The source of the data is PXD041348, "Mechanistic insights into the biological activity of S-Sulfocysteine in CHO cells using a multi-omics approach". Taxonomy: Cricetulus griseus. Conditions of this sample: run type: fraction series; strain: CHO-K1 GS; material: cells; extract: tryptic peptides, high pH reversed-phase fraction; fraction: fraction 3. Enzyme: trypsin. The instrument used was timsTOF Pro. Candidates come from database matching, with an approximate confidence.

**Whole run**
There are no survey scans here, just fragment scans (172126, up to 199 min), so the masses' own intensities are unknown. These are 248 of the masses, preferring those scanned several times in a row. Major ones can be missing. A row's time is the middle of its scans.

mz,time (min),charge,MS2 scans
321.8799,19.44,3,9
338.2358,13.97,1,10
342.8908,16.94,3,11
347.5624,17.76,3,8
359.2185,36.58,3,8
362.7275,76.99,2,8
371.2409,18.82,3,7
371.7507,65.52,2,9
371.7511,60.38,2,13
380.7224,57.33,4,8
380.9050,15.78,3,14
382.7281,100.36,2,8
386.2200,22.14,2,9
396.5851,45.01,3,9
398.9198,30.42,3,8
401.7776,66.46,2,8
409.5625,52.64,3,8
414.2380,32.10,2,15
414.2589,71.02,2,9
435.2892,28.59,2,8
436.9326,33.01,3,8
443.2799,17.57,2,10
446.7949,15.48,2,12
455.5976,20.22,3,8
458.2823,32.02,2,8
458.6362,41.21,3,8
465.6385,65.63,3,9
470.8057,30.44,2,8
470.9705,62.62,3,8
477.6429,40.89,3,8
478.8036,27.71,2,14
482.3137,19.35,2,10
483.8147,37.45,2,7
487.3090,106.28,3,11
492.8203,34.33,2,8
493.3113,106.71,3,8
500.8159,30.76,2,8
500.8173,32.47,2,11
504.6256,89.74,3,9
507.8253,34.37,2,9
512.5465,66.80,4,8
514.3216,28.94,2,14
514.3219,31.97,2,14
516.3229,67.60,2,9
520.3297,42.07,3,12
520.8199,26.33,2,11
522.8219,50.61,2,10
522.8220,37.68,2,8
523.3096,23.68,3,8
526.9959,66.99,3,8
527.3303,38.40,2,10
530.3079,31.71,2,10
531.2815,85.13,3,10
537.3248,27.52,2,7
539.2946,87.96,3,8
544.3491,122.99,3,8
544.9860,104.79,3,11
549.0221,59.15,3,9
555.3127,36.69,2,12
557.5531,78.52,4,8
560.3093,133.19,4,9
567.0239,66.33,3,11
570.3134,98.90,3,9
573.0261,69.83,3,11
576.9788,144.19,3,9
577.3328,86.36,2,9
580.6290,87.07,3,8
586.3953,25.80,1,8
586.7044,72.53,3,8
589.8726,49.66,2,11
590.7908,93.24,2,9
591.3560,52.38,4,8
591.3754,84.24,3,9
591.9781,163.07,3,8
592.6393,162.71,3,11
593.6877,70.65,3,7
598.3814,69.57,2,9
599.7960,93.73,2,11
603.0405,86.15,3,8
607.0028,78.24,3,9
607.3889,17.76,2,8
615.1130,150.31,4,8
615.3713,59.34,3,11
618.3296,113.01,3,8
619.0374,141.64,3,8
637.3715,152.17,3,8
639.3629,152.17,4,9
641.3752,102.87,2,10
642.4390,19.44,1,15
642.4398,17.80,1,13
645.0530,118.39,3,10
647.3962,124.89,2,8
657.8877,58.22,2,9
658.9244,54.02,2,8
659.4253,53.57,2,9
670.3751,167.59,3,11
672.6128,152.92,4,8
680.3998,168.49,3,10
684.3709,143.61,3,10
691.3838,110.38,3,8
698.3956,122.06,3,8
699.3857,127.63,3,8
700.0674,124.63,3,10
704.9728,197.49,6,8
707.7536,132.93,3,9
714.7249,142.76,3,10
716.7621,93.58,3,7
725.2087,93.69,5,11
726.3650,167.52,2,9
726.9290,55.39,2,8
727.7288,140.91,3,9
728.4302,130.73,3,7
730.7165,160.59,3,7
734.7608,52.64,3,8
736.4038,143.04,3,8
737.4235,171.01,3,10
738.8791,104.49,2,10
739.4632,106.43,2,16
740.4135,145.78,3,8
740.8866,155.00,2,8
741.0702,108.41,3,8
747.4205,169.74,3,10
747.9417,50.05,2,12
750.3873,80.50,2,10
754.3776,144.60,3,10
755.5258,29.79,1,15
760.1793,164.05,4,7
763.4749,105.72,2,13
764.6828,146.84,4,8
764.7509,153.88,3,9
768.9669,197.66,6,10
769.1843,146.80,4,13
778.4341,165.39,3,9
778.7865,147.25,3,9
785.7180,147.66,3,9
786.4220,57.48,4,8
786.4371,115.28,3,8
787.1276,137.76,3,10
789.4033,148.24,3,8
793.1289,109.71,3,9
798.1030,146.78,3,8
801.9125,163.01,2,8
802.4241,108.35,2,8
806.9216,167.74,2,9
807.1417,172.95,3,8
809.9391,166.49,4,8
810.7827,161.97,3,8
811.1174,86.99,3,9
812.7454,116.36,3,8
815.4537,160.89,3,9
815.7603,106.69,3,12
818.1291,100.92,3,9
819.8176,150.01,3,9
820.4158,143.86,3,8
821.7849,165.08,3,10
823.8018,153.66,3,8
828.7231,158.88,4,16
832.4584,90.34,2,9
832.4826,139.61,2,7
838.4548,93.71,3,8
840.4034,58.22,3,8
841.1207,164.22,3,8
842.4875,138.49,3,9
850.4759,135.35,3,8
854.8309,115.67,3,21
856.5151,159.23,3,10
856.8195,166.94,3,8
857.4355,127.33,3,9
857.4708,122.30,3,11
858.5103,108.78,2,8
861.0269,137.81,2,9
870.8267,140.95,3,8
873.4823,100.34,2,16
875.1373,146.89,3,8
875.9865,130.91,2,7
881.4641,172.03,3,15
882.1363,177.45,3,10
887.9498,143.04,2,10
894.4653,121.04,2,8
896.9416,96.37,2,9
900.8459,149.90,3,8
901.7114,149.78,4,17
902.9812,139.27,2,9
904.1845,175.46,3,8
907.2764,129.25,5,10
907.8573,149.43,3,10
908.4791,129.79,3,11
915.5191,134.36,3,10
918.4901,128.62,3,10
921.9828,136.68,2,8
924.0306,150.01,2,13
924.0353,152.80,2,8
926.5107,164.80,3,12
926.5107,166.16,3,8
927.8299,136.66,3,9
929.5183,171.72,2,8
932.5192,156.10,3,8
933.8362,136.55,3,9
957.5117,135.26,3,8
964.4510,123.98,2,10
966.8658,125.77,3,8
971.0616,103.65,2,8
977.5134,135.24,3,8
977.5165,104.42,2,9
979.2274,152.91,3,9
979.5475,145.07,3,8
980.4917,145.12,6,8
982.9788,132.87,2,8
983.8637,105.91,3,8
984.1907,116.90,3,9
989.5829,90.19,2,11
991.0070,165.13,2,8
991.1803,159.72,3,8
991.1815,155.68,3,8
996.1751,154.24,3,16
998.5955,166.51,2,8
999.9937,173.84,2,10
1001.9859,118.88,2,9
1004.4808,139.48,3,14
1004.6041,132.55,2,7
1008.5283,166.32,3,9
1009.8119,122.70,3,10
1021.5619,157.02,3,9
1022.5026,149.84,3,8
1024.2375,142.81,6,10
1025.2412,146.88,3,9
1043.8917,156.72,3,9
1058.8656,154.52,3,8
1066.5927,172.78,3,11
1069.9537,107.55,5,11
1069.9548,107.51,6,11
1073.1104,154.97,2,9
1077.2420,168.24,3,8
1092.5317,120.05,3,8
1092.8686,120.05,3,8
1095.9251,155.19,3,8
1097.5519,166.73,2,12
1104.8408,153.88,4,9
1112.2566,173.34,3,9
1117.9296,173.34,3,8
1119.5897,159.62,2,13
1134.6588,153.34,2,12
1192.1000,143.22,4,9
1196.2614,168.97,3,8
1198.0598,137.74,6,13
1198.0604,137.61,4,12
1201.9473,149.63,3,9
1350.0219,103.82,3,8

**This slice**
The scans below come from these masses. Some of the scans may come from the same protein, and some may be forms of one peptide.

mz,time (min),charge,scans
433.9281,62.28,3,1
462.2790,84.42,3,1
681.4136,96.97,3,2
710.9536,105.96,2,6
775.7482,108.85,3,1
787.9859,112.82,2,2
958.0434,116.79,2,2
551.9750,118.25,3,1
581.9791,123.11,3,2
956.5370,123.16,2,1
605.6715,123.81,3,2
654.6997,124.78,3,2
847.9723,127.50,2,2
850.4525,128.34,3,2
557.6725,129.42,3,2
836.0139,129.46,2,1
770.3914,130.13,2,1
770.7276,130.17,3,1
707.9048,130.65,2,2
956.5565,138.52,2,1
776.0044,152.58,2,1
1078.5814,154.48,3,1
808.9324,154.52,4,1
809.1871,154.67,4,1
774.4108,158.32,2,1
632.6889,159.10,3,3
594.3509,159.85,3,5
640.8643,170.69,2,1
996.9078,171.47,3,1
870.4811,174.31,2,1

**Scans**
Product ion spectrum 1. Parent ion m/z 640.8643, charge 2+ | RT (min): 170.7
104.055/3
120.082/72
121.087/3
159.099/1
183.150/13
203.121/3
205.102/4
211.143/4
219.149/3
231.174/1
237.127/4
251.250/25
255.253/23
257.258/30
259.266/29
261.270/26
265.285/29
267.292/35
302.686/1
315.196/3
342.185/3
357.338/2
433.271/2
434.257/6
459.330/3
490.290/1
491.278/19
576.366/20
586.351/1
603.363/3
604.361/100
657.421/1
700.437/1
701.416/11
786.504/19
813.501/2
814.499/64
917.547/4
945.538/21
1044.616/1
Rank 1: [TMTpro]-EGLPLMVFA
Match confidence: near certain, 99%
From: Acetyl-CoA carboxylase 1 (Acaca, A0A8C2N3F7)
Interpreted peaks:
104.055  imm(M)
120.082  imm(F)
121.087  imm(F) M+1
183.150  internal-LP-CO
211.143  internal-LP
342.185  internal-PLM
434.257  b1
491.278  b2
576.366  a3
586.351  b3-H2O
604.361  b3
701.416  b4
786.504  a5
814.499  b5
917.547  a6
945.538  b6
1044.616  b7

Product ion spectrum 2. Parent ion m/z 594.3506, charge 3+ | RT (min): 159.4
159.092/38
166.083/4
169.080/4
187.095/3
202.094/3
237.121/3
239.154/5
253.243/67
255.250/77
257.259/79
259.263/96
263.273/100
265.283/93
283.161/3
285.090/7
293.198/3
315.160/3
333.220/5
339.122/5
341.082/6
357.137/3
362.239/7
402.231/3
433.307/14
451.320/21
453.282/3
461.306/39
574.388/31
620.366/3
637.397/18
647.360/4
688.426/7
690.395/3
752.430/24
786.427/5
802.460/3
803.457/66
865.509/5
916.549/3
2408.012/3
Rank 1: [TMTpro]-GVINDILDWK[TMTpro]
Match confidence: near certain, 99%
From: Acetyl-CoA carboxylase 1 (Acaca, A0A8C2N3F7)
Interpreted peaks:
159.092  imm(W)
362.239  b1
433.307  a2
451.320  y1
461.306  b2
574.388  b3
620.366  y2-NH3
637.397  y2
688.426  b4
752.430  y3
786.427  b5-NH3
803.457  b5
865.509  y4
916.549  b6

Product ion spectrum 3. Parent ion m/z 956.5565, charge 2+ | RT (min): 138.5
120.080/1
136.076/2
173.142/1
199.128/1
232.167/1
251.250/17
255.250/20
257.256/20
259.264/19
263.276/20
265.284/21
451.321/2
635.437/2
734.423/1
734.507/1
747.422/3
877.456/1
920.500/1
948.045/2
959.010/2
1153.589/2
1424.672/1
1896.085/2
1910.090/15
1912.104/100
Rank 1: [TMTpro]-EEAISNMVVALK[TMTpro]
Match confidence: very likely, 90%
From: Acetyl-CoA carboxylase 1 (Acaca, A0A8C2N3F7)
Interpreted peaks:
451.321  y1
635.437  y3
734.507  y4
747.422  b4
948.045  precursor-NH3++
1912.104  precursor

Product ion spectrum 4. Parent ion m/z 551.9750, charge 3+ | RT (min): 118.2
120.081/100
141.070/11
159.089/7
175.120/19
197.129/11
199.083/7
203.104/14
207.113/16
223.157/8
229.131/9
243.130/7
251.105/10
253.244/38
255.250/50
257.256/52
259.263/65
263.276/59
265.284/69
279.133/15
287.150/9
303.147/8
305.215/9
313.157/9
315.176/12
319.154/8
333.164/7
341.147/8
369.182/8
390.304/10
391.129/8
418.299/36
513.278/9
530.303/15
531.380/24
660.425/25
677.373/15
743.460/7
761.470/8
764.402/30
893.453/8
Rank 1: [TMTpro]-LLETESFQLNR
Match confidence: near certain, 99%
From: Acetyl-CoA carboxylase 1 (Acaca, A0A8C2N3F7)
Interpreted peaks:
120.081  imm(F)
175.120  y1
305.215  intact tag
390.304  a1
418.299  b1
513.278  y4-NH3
530.303  y4
531.380  b2
660.425  b3
677.373  y5
743.460  b4-H2O
761.470  b4
764.402  y6
893.453  y7

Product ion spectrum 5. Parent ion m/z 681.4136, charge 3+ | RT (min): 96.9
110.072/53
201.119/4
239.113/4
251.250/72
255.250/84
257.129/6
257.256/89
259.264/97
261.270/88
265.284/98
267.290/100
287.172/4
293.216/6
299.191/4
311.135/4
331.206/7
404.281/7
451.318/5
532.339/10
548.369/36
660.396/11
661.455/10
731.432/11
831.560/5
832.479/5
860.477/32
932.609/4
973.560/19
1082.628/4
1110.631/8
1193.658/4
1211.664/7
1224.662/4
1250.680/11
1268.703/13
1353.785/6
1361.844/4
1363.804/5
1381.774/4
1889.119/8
Rank 1: [TMTpro]-VQQAELHTGILPK[TMTpro]
Match confidence: near certain, 99%
From: Acetyl-CoA carboxylase 1 (Acaca, A0A8C2N3F7)
Interpreted peaks:
110.072  imm(H)
404.281  b1
451.318  y1
532.339  b2
548.369  y2
660.396  b3
661.455  y3
731.432  b4
831.560  y5
832.479  a5
860.477  b5
932.609  y6
973.560  b6
1193.658  b8-H2O
1211.664  b8
1250.680  b9-H2O
1381.774  b10

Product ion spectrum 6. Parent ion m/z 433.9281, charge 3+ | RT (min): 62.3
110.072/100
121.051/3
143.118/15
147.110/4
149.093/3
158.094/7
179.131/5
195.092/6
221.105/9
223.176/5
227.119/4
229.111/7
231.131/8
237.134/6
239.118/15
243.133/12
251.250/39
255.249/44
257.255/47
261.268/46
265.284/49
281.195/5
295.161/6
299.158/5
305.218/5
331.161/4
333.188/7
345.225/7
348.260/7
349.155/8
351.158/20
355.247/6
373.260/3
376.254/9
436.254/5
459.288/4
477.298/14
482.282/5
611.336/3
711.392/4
Rank 1: [TMTpro]-ATLVEHGIR
Match confidence: near certain, 98%
From: Acetyl-CoA carboxylase 1 (Acaca, A0A8C2N3F7)
Interpreted peaks:
110.072  imm(H)
158.094  y1-NH3
345.225  y3
348.260  a1
376.254  b1
459.288  b2-H2O
477.298  b2
482.282  y4
611.336  y5

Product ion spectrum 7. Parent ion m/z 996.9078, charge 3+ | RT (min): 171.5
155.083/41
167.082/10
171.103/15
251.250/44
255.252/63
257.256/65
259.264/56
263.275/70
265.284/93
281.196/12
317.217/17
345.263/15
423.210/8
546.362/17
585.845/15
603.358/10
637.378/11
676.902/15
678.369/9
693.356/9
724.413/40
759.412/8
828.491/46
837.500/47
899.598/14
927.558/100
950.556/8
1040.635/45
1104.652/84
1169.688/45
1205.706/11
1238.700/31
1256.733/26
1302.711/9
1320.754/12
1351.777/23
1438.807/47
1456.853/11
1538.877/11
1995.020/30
Rank 1: [TMTpro]-QLPNAVLESISVIDTPGILSGEK[TMTpro]
Match confidence: near certain, 99%
From: EH domain-containing protein 3 (Ehd3, G3I4G0)
Interpreted peaks:
155.083  internal-PG
546.362  b2
603.358  y9++
637.378  y3
724.413  y4
828.491  b5
837.500  y5
927.558  b6
1040.635  b7
1104.652  y8
1169.688  b8
1205.706  y9
1238.700  b9-H2O
1256.733  b9
1302.711  y10-H2O
1320.754  y10
1351.777  b10-H2O
1438.807  b11-H2O
1456.853  b11
1538.877  b12-NH3

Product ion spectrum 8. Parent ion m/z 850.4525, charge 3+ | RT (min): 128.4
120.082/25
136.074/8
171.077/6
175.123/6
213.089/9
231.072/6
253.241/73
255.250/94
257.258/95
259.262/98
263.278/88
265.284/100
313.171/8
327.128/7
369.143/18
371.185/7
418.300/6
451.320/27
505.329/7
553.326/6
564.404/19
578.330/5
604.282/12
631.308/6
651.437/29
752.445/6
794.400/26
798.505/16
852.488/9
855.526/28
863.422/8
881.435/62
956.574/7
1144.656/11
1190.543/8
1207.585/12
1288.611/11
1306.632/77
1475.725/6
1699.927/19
Rank 1: [TMTpro]-LC[Carbamidomethyl]SESPDNVVSTTGFSIK[TMTpro]
Match confidence: near certain, 99%
From: ADP-ribosylation factor-like protein 15 (Arl15, A0A9J7J9R1)
Interpreted peaks:
120.082  imm(F)
327.128  internal-PDN
418.300  b1
451.320  y1
564.404  y2
578.330  b2
651.437  y3
794.400  b4
798.505  y4
855.526  y5
863.422  b5-H2O
881.435  b5
956.574  y6
1144.656  y8
1190.543  b8-NH3
1288.611  b9-H2O
1306.632  b9

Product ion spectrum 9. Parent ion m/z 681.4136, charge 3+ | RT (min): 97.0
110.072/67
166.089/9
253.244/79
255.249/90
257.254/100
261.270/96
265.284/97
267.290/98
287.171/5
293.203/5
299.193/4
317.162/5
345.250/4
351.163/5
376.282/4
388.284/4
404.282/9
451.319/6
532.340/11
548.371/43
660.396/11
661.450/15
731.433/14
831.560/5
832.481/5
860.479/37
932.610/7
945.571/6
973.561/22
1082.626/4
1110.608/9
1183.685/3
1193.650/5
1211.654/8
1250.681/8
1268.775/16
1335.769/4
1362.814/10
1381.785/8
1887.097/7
Same precursor as scan 5 and at about the same time. The peaks in common include that scan's b6, b8, b10, y1, y2, y3, y5 and y6.
Rank 1: [TMTpro]-VQQAELHTGILPK[TMTpro]
Match confidence: near certain, 99%
From: Acetyl-CoA carboxylase 1 (Acaca, A0A8C2N3F7)
Interpreted peaks:
110.072  imm(H)
376.282  a1
404.282  b1
451.319  y1
532.340  b2
548.371  y2
660.396  b3
661.450  y3
731.433  b4
831.560  y5
832.481  a5
860.479  b5
932.610  y6
945.571  a6
973.561  b6
1082.626  a7
1110.608  b7
1193.650  b8-H2O
1211.654  b8
1250.681  b9-H2O
1381.785  b10

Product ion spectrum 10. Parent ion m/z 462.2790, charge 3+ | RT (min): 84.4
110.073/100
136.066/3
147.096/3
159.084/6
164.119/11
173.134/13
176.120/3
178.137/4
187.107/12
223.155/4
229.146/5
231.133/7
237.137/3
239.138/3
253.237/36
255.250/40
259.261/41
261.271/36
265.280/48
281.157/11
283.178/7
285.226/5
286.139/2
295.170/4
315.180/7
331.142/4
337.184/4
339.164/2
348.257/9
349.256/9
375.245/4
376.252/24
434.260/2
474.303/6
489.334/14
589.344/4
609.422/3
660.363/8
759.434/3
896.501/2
Rank 1: [TMTpro]-ALHVADVSLR
Match confidence: near certain, 99%
From: Acetyl-CoA carboxylase 1 (Acaca, A0A8C2N3F7)
Interpreted peaks:
110.073  imm(H)
229.146  y4-NH3++
286.139  internal-VAD
295.170  y5++
348.257  a1
376.252  b1
474.303  y4
489.334  b2
660.363  y6
759.434  y7
896.501  y8

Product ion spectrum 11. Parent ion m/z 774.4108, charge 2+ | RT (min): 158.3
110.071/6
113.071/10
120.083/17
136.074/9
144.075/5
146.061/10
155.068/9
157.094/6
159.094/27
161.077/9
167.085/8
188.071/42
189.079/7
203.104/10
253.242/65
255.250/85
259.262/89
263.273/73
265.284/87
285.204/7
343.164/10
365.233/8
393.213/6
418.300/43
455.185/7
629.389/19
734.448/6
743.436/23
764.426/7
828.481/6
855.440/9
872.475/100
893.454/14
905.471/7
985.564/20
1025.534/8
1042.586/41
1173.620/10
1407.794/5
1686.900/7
Rank 1: [TMTpro]-LPGGNEIGMVAW
Match confidence: near certain, 99%
From: Acetyl-CoA carboxylase 1 (Acaca, A0A8C2N3F7)
Interpreted peaks:
159.094  imm(W)
418.300  b1
455.185  internal-PGGNE
629.389  b4
743.436  b5
855.440  b6-NH3
872.475  b6
985.564  b7
1042.586  b8
1173.620  b9

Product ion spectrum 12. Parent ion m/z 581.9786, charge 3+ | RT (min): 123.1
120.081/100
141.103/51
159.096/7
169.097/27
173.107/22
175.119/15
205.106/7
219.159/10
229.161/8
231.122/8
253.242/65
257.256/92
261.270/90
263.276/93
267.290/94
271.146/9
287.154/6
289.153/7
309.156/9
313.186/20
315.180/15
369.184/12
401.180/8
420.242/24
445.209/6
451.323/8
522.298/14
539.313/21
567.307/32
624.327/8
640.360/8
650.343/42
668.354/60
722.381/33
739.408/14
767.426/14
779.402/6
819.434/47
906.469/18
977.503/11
Rank 1: [TMTpro]-DFTVASPAEFVTR
Match confidence: near certain, 99%
From: Acetyl-CoA carboxylase 1 (Acaca, A0A8C2N3F7)
Interpreted peaks:
120.081  imm(F)
175.119  y1
420.242  b1
445.209  internal-PAEF
522.298  y4
539.313  a2
567.307  b2
640.360  a3
650.343  b3-H2O
668.354  b3
722.381  y6
767.426  b4
819.434  y7
906.469  y8
977.503  y9

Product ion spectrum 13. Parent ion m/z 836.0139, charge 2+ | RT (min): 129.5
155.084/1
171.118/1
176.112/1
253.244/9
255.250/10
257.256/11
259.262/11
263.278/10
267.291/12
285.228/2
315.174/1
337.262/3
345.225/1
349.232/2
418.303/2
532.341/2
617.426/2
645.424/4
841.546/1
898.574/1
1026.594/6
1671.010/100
Rank 1: [TMTpro]-LGGIPVGVVAVETR
Match confidence: very likely, 90%
From: Acetyl-CoA carboxylase 1 (Acaca, A0A8C2N3F7)
Interpreted peaks:
418.303  b1
532.341  b3
617.426  a4
645.424  b4
841.546  b6
898.574  b7
1026.594  y10
1671.010  precursor

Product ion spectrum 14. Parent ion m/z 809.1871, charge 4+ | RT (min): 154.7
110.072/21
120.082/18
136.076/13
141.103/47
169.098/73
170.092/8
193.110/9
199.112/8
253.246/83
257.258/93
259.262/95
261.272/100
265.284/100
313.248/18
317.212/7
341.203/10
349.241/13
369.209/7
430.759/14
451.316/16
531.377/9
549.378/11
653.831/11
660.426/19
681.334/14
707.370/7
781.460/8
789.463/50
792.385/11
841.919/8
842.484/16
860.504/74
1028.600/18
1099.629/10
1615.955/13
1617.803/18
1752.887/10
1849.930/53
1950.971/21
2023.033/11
Rank 1: [TMTpro]-IIEEAPAAIATPAVFEHMEQC[Carbamidomethyl]AVK[TMTpro]
Match confidence: near certain, 99%
From: Acetyl-CoA carboxylase 1 (Acaca, A0A8C2N3F7)
Interpreted peaks:
110.072  imm(H)
120.082  imm(F)
451.316  y1
531.377  b2
653.831  y8++
660.426  b3
681.334  internal-PAVFEH
781.460  y4
789.463  b4
842.484  b5-H2O
860.504  b5
1028.600  b7
1099.629  b8
1752.887  y12
1849.930  y13
1950.971  y14

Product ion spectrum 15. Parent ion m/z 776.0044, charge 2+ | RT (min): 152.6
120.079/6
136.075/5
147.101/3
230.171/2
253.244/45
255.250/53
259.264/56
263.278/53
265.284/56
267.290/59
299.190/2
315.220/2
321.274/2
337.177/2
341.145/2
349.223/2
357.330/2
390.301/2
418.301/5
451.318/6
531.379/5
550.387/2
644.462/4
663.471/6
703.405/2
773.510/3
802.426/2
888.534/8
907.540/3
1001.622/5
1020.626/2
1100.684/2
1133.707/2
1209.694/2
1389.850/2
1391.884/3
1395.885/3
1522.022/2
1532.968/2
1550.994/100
Rank 1: [TMTpro]-LLLEDLVK[TMTpro]
Match confidence: very likely, 90%
From: Acetyl-CoA carboxylase 1 (Acaca, A0A8C2N3F7)
Interpreted peaks:
390.301  a1
418.301  b1
451.318  y1
531.379  b2
550.387  y2
644.462  b3
663.471  y3
773.510  b4
888.534  b5
907.540  y5
1001.622  b6
1020.626  y6
1100.684  b7
1133.707  y7
1550.994  precursor

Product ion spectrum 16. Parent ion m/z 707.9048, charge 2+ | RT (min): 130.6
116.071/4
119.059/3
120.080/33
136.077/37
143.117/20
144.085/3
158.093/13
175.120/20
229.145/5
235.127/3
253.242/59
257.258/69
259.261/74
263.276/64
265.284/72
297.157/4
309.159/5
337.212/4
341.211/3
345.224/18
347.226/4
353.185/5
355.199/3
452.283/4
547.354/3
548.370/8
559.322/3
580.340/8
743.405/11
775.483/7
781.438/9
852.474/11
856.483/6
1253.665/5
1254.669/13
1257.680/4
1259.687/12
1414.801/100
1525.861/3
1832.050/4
Rank 1: [TMTpro]-FGAYIVDGLR
Match confidence: near certain, 99%
From: Acetyl-CoA carboxylase 1 (Acaca, A0A8C2N3F7)
Interpreted peaks:
120.080  imm(F)
136.077  imm(Y)
158.093  y1-NH3
175.120  y1
345.224  y3
452.283  b1
559.322  y5
580.340  b3
743.405  b4
856.483  b5
1414.801  precursor

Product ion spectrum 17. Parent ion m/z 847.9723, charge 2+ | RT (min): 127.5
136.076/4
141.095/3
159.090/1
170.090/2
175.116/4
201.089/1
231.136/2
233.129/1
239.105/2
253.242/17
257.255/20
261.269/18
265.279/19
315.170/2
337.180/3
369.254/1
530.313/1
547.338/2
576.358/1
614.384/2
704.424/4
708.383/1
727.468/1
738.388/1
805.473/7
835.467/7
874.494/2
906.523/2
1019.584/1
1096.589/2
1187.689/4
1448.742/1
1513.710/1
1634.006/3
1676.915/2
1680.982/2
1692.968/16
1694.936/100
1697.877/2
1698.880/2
Rank 1: [TMTpro]-ELVNNLAEIYGR
Match confidence: toss-up, 45%
From: EH domain-containing protein 3 (Ehd3, G3I4G0), if the peptide is right
Interpreted peaks:
136.076  imm(Y)
175.116  y1
547.338  b2
874.494  b5
1694.936  precursor
Probably mixed in: [TMTpro]-AVTGAMPYPYPALTPEQK[TMTpro] [z=3] - b5 704.424, y4 805.473, b6 835.467, y5 906.523, y8 1187.689

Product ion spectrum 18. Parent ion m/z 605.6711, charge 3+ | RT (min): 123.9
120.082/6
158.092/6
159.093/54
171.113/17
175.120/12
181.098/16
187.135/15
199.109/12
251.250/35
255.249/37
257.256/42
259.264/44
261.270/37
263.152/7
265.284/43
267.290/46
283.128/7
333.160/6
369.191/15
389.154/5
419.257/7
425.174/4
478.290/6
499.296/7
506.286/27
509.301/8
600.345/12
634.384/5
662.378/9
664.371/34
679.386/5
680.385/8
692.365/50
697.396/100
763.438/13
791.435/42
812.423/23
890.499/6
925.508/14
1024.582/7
Rank 1: [TMTpro]-GGSWVVIDPTINPR
Match confidence: near certain, 99%
From: Acetyl-CoA carboxylase 1 (Acaca, A0A8C2N3F7)
Interpreted peaks:
158.092  y1-NH3
159.093  imm(W)
171.113  internal-PT-CO
175.120  y1
181.098  internal-PT-H2O
199.109  internal-PT
369.191  y3-NH3
419.257  b2
478.290  a3
499.296  y4
506.286  b3
600.345  y5
664.371  a4
679.386  y6-H2O
692.365  b4
697.396  y6
763.438  a5
791.435  b5
812.423  y7
890.499  b6
925.508  y8
1024.582  y9

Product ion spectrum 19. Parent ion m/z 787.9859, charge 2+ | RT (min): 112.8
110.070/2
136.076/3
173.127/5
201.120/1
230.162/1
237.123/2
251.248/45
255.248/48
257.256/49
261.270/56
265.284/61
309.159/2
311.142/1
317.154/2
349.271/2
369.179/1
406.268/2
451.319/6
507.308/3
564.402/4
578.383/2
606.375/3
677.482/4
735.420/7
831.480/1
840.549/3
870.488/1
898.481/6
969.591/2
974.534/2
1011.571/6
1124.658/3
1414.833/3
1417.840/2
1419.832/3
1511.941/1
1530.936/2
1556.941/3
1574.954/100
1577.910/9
Rank 1: [TMTpro]-TTVEYLIK[TMTpro]
Match confidence: very likely, 90%
From: Acetyl-CoA carboxylase 1 (Acaca, A0A8C2N3F7)
Interpreted peaks:
136.076  imm(Y)
451.319  y1
507.308  b2
564.402  y2
578.383  a3
606.375  b3
677.482  y3
735.420  b4
840.549  y4
870.488  a5
898.481  b5
969.591  y5
1011.571  b6
1124.658  b7
1574.954  precursor

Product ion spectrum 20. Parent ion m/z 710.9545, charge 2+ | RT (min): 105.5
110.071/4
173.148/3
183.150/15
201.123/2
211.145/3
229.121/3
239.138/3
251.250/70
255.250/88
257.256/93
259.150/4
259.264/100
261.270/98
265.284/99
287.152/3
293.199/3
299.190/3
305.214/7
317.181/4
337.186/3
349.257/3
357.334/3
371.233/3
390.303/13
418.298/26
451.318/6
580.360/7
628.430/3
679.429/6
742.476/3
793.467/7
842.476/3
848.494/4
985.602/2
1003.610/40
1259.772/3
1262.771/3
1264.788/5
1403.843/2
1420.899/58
Rank 1: [TMTpro]-IPLNVEK[TMTpro]
Match confidence: very likely, 90%
From: Acetyl-CoA carboxylase 1 (Acaca, A0A8C2N3F7)
Interpreted peaks:
305.214  intact tag
390.303  a1
418.298  b1
451.318  y1
580.360  y2
628.430  b3
679.429  y3
742.476  b4
793.467  y4
985.602  y6-H2O
1003.610  y6
1420.899  precursor

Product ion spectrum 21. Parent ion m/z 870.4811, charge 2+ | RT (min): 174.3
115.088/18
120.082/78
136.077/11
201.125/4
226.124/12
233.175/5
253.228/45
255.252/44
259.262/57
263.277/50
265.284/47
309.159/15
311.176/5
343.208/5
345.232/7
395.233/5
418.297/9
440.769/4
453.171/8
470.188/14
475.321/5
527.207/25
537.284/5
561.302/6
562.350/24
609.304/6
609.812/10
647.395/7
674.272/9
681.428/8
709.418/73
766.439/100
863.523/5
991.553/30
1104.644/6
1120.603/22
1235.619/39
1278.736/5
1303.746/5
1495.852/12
Rank 1: [TMTpro]-IGSFGPQEDLLFL
Match confidence: near certain, 99%
From: Acetyl-CoA carboxylase 1 (Acaca, A0A8C2N3F7)
Interpreted peaks:
120.082  imm(F)
418.297  b1
470.188  internal-PQED
475.321  b2
562.350  b3
681.428  a4
709.418  b4
766.439  b5
991.553  b7
1235.619  b9

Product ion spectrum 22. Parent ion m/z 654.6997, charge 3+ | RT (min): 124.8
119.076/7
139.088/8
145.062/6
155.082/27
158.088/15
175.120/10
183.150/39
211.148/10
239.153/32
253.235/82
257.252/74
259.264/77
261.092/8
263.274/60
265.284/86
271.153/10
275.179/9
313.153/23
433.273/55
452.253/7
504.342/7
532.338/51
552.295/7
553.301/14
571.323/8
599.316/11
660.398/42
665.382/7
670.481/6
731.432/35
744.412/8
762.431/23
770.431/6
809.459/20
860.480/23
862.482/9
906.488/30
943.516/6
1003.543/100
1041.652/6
Rank 1: [TMTpro]-QVQAEVPGSPIFVMR
Match confidence: near certain, 99%
From: Acetyl-CoA carboxylase 1 (Acaca, A0A8C2N3F7)
Interpreted peaks:
175.120  y1
433.273  b1
452.253  internal-PGSPI
504.342  a2
532.338  b2
552.295  y4
599.316  internal-PGSPIF
660.398  b3
665.382  y5
731.432  b4
762.431  y6
860.480  b5
906.488  y8
1003.543  y9

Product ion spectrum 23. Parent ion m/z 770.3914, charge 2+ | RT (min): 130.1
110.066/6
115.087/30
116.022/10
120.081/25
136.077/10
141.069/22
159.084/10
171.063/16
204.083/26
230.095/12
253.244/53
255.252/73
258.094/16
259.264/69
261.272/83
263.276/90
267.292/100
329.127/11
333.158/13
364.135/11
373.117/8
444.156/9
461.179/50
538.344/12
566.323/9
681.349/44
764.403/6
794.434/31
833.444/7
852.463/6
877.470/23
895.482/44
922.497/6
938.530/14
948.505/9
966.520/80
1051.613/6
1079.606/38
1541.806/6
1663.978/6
Rank 1: [TMTpro]-NFDLTAIPC[Carbamidomethyl]AN
Match confidence: near certain, 99%
From: Acetyl-CoA carboxylase 1 (Acaca, A0A8C2N3F7)
Interpreted peaks:
120.081  imm(F)
329.127  internal-PC[Carbamidomethyl]A
444.156  y4-NH3
461.179  y4
566.323  b2
681.349  b3
794.434  b4
877.470  b5-H2O
895.482  b5
938.530  a6
948.505  b6-H2O
966.520  b6
1051.613  a7
1079.606  b7

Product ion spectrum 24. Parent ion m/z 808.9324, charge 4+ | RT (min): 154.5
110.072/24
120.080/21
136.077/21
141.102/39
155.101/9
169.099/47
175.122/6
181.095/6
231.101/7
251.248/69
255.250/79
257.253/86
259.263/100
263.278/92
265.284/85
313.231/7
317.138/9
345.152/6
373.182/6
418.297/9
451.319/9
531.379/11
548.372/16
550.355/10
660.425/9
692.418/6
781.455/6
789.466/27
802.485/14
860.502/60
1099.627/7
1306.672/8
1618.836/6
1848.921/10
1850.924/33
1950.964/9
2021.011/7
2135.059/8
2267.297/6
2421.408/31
Rank 1: [TMTpro]-IIEEAPAAIATPAVFEHM[Oxidation]EQ[Ammonia-loss]C[Carbamidomethyl]AVK[TMTpro]
Match confidence: long shot, 30%
From: Acetyl-CoA carboxylase 1 (Acaca, A0A8C2N3F7), if the peptide is right
Interpreted peaks:
110.072  imm(H)
120.080  imm(F)
418.297  b1
451.319  y1
531.379  b2
660.425  b3
781.455  y4
789.466  b4
860.502  b5
1099.627  b8

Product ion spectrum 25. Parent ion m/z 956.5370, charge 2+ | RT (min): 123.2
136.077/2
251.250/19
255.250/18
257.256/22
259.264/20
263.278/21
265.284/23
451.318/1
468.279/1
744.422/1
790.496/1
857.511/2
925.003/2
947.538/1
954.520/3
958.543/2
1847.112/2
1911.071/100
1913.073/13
Rank 1: [TMTpro]-YLYLTPQDYK[TMTpro]
Match confidence: very likely, 90%
From: Acetyl-CoA carboxylase 1 (Acaca, A0A8C2N3F7)
Interpreted peaks:
136.077  imm(Y)
451.318  y1
468.279  b1
744.422  b3
857.511  b4
947.538  precursor-H2O++
954.520  y5
958.543  b5

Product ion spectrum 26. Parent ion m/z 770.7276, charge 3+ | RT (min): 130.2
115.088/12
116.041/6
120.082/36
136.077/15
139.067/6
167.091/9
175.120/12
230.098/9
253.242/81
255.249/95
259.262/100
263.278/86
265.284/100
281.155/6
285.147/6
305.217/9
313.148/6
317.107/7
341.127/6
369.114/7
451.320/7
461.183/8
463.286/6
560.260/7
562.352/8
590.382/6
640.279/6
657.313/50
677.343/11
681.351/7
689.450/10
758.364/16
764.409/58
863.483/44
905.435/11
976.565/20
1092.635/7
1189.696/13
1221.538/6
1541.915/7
Rank 1: [TMTpro]-ASVSDVLLDNSFTPPC[Carbamidomethyl]QR
Match confidence: near certain, 99%
From: Acetyl-CoA carboxylase 1 (Acaca, A0A8C2N3F7)
Interpreted peaks:
120.082  imm(F)
175.120  y1
305.217  intact tag
463.286  b2
560.260  y4
562.352  b3
657.313  y5
758.364  y6
764.409  b5
863.483  b6
905.435  y7
976.565  b7
1221.538  y10

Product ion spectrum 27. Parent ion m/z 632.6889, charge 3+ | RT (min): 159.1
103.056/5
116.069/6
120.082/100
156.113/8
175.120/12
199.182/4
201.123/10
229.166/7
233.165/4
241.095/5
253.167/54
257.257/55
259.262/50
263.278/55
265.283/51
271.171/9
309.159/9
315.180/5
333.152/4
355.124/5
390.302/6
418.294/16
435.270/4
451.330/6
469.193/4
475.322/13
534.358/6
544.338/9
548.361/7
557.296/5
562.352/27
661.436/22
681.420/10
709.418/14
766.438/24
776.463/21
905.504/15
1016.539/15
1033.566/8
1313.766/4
Compared with scan 21, the neutral mass is about 156.10 Da heavier. The peaks in common include that scan's b1, b2, b3, b4 and b5.
Rank 1: [TMTpro]-IGSFGPQEDLLFLR
Match confidence: near certain, 99%
From: Acetyl-CoA carboxylase 1 (Acaca, A0A8C2N3F7)
Interpreted peaks:
120.082  imm(F)
175.120  y1
390.302  a1
418.294  b1
435.270  y3
475.322  b2
534.358  a3
544.338  b3-H2O
548.361  y4
557.296  y9-NH3++
562.352  b3
661.436  y5
681.420  a4
709.418  b4
766.438  b5
776.463  y6
905.504  y7
1016.539  y8-NH3
1033.566  y8

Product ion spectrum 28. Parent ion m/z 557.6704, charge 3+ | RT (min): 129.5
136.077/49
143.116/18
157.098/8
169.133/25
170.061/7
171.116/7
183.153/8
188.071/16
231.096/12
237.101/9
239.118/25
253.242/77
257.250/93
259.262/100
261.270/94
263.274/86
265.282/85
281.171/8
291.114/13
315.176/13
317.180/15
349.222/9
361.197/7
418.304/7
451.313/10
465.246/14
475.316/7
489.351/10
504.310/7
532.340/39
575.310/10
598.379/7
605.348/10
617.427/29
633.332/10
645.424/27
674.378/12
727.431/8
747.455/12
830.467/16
Rank 1: [TMTpro]-LGGIPVGVVAVETR
Match confidence: very likely, 90%
From: Acetyl-CoA carboxylase 1 (Acaca, A0A8C2N3F7)
Interpreted peaks:
475.316  b2
532.340  b3
575.310  y5
617.427  a4
645.424  b4
674.378  y6
830.467  y8

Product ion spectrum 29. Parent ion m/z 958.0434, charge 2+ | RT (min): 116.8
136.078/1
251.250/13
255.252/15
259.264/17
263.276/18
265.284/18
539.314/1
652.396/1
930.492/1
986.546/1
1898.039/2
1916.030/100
Rank 1: [TMTpro]-AAEEVGYPVMIK[TMTpro]
Match confidence: toss-up, 60%
From: Acetyl-CoA carboxylase 1 (Acaca, A0A8C2N3F7), if the peptide is right
Interpreted peaks:
136.078  imm(Y)

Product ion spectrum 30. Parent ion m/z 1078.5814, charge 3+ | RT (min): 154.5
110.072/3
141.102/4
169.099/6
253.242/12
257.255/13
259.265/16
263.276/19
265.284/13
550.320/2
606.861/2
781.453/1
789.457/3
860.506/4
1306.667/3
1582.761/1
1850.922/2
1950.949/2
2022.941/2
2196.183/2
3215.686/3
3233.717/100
Same neutral mass as scan 14, at another charge and at about the same time. The peaks in common include that scan's b4, b5, y4 and y14.
Rank 1: [TMTpro]-IIEEAPAAIATPAVFEHMEQC[Carbamidomethyl]AVK[TMTpro]
Match confidence: very likely, 90%
From: Acetyl-CoA carboxylase 1 (Acaca, A0A8C2N3F7)
Interpreted peaks:
110.072  imm(H)
781.453  y4
789.457  b4
860.506  b5
1306.667  y8
1582.761  y10
1950.949  y14
2196.183  b18
3233.717  precursor

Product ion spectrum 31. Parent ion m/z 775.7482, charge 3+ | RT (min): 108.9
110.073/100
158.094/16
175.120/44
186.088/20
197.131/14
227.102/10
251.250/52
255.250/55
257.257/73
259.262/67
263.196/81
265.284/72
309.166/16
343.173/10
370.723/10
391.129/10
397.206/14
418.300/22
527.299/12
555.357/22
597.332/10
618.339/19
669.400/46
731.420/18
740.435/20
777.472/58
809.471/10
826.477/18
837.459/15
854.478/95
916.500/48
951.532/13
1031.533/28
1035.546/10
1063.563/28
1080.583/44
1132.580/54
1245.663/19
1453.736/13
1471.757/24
Rank 1: [TMTpro]-IHNANPELTDGQIQAMLR
Match confidence: near certain, 99%
From: Acetyl-CoA carboxylase 1 (Acaca, A0A8C2N3F7)
Interpreted peaks:
110.073  imm(H)
158.094  y1-NH3
175.120  y1
186.088  internal-NA
227.102  internal-PE
370.723  b4++
418.300  b1
555.357  b2
597.332  b8++
618.339  y5
669.400  b3
731.420  y6
740.435  b4
837.459  b5-NH3
854.478  b5
916.500  y8
951.532  b6
1031.533  y9
1063.563  b7-NH3
1080.583  b7
1132.580  y10
1245.663  y11
1453.736  y13-H2O
1471.757  y13

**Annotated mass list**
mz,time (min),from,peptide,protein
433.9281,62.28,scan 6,[TMTpro]-ATLVEHGIR,Acaca
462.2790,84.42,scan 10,[TMTpro]-ALHVADVSLR,Acaca
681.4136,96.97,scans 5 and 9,[TMTpro]-VQQAELHTGILPK[TMTpro],Acaca
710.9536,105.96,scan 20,[TMTpro]-IPLNVEK[TMTpro],Acaca
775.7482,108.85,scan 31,[TMTpro]-IHNANPELTDGQIQAMLR,Acaca
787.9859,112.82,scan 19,[TMTpro]-TTVEYLIK[TMTpro],Acaca
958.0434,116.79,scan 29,[TMTpro]-AAEEVGYPVMIK[TMTpro] (uncertain),"Acaca, if the peptide is right"
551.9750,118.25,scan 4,[TMTpro]-LLETESFQLNR,Acaca
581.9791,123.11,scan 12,[TMTpro]-DFTVASPAEFVTR,Acaca
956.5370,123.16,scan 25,[TMTpro]-YLYLTPQDYK[TMTpro],Acaca
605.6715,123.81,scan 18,[TMTpro]-GGSWVVIDPTINPR,Acaca
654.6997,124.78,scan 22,[TMTpro]-QVQAEVPGSPIFVMR,Acaca
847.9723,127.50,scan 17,[TMTpro]-ELVNNLAEIYGR (only a guess),"Ehd3, if the peptide is right"
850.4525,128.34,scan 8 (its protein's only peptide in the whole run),[TMTpro]-LC[Carbamidomethyl]SESPDNVVSTTGFSIK[TMTpro],Arl15 (rests on one peptide)
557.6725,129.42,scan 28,[TMTpro]-LGGIPVGVVAVETR,Acaca
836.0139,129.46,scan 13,[TMTpro]-LGGIPVGVVAVETR,Acaca
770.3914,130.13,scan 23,[TMTpro]-NFDLTAIPC[Carbamidomethyl]AN,Acaca
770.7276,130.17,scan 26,[TMTpro]-ASVSDVLLDNSFTPPC[Carbamidomethyl]QR,Acaca
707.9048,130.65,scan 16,[TMTpro]-FGAYIVDGLR,Acaca
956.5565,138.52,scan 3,[TMTpro]-EEAISNMVVALK[TMTpro],Acaca
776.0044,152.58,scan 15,[TMTpro]-LLLEDLVK[TMTpro],Acaca
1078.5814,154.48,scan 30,[TMTpro]-IIEEAPAAIATPAVFEHMEQC[Carbamidomethyl]AVK[TMTpro],Acaca
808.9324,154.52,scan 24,[TMTpro]-IIEEAPAAIATPAVFEHM[Oxidation]EQ[Ammonia-loss]C[Carbamidomethyl]AVK[TMTpro] (only a guess),"Acaca, if the peptide is right"
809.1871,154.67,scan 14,[TMTpro]-IIEEAPAAIATPAVFEHMEQC[Carbamidomethyl]AVK[TMTpro],Acaca
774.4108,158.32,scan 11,[TMTpro]-LPGGNEIGMVAW,Acaca
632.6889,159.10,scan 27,[TMTpro]-IGSFGPQEDLLFLR,Acaca
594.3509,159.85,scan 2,[TMTpro]-GVINDILDWK[TMTpro],Acaca
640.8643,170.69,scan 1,[TMTpro]-EGLPLMVFA,Acaca
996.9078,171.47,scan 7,[TMTpro]-QLPNAVLESISVIDTPGILSGEK[TMTpro],Ehd3
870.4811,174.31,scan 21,[TMTpro]-IGSFGPQEDLLFL,Acaca

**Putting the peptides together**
- Scans 1, 2, 3, 4, 5, 6, 9, 10, 11, 12, 13, 14, 15, 16, 18, 19, 20, 21, 22, 23, 25, 26, 27, 28, 30 and 31: 23 peptides of Acetyl-CoA carboxylase 1 (Acaca, A0A8C2N3F7). These scans cover residues 137-149, 374-388, 425-448, 606-617, 627-645, 674-683, 864-876, 948-954, 1253-1270, 1355-1363, 1426-1436, 1689-1700, 1726-1739, 1788-1797, 2016-2029, 2074-2082, 2101-2110, 2128-2141, 2238-2247, 2260-2267 and 2270-2287 of its 2384 residues. Scans 24 and 29 may belong here too.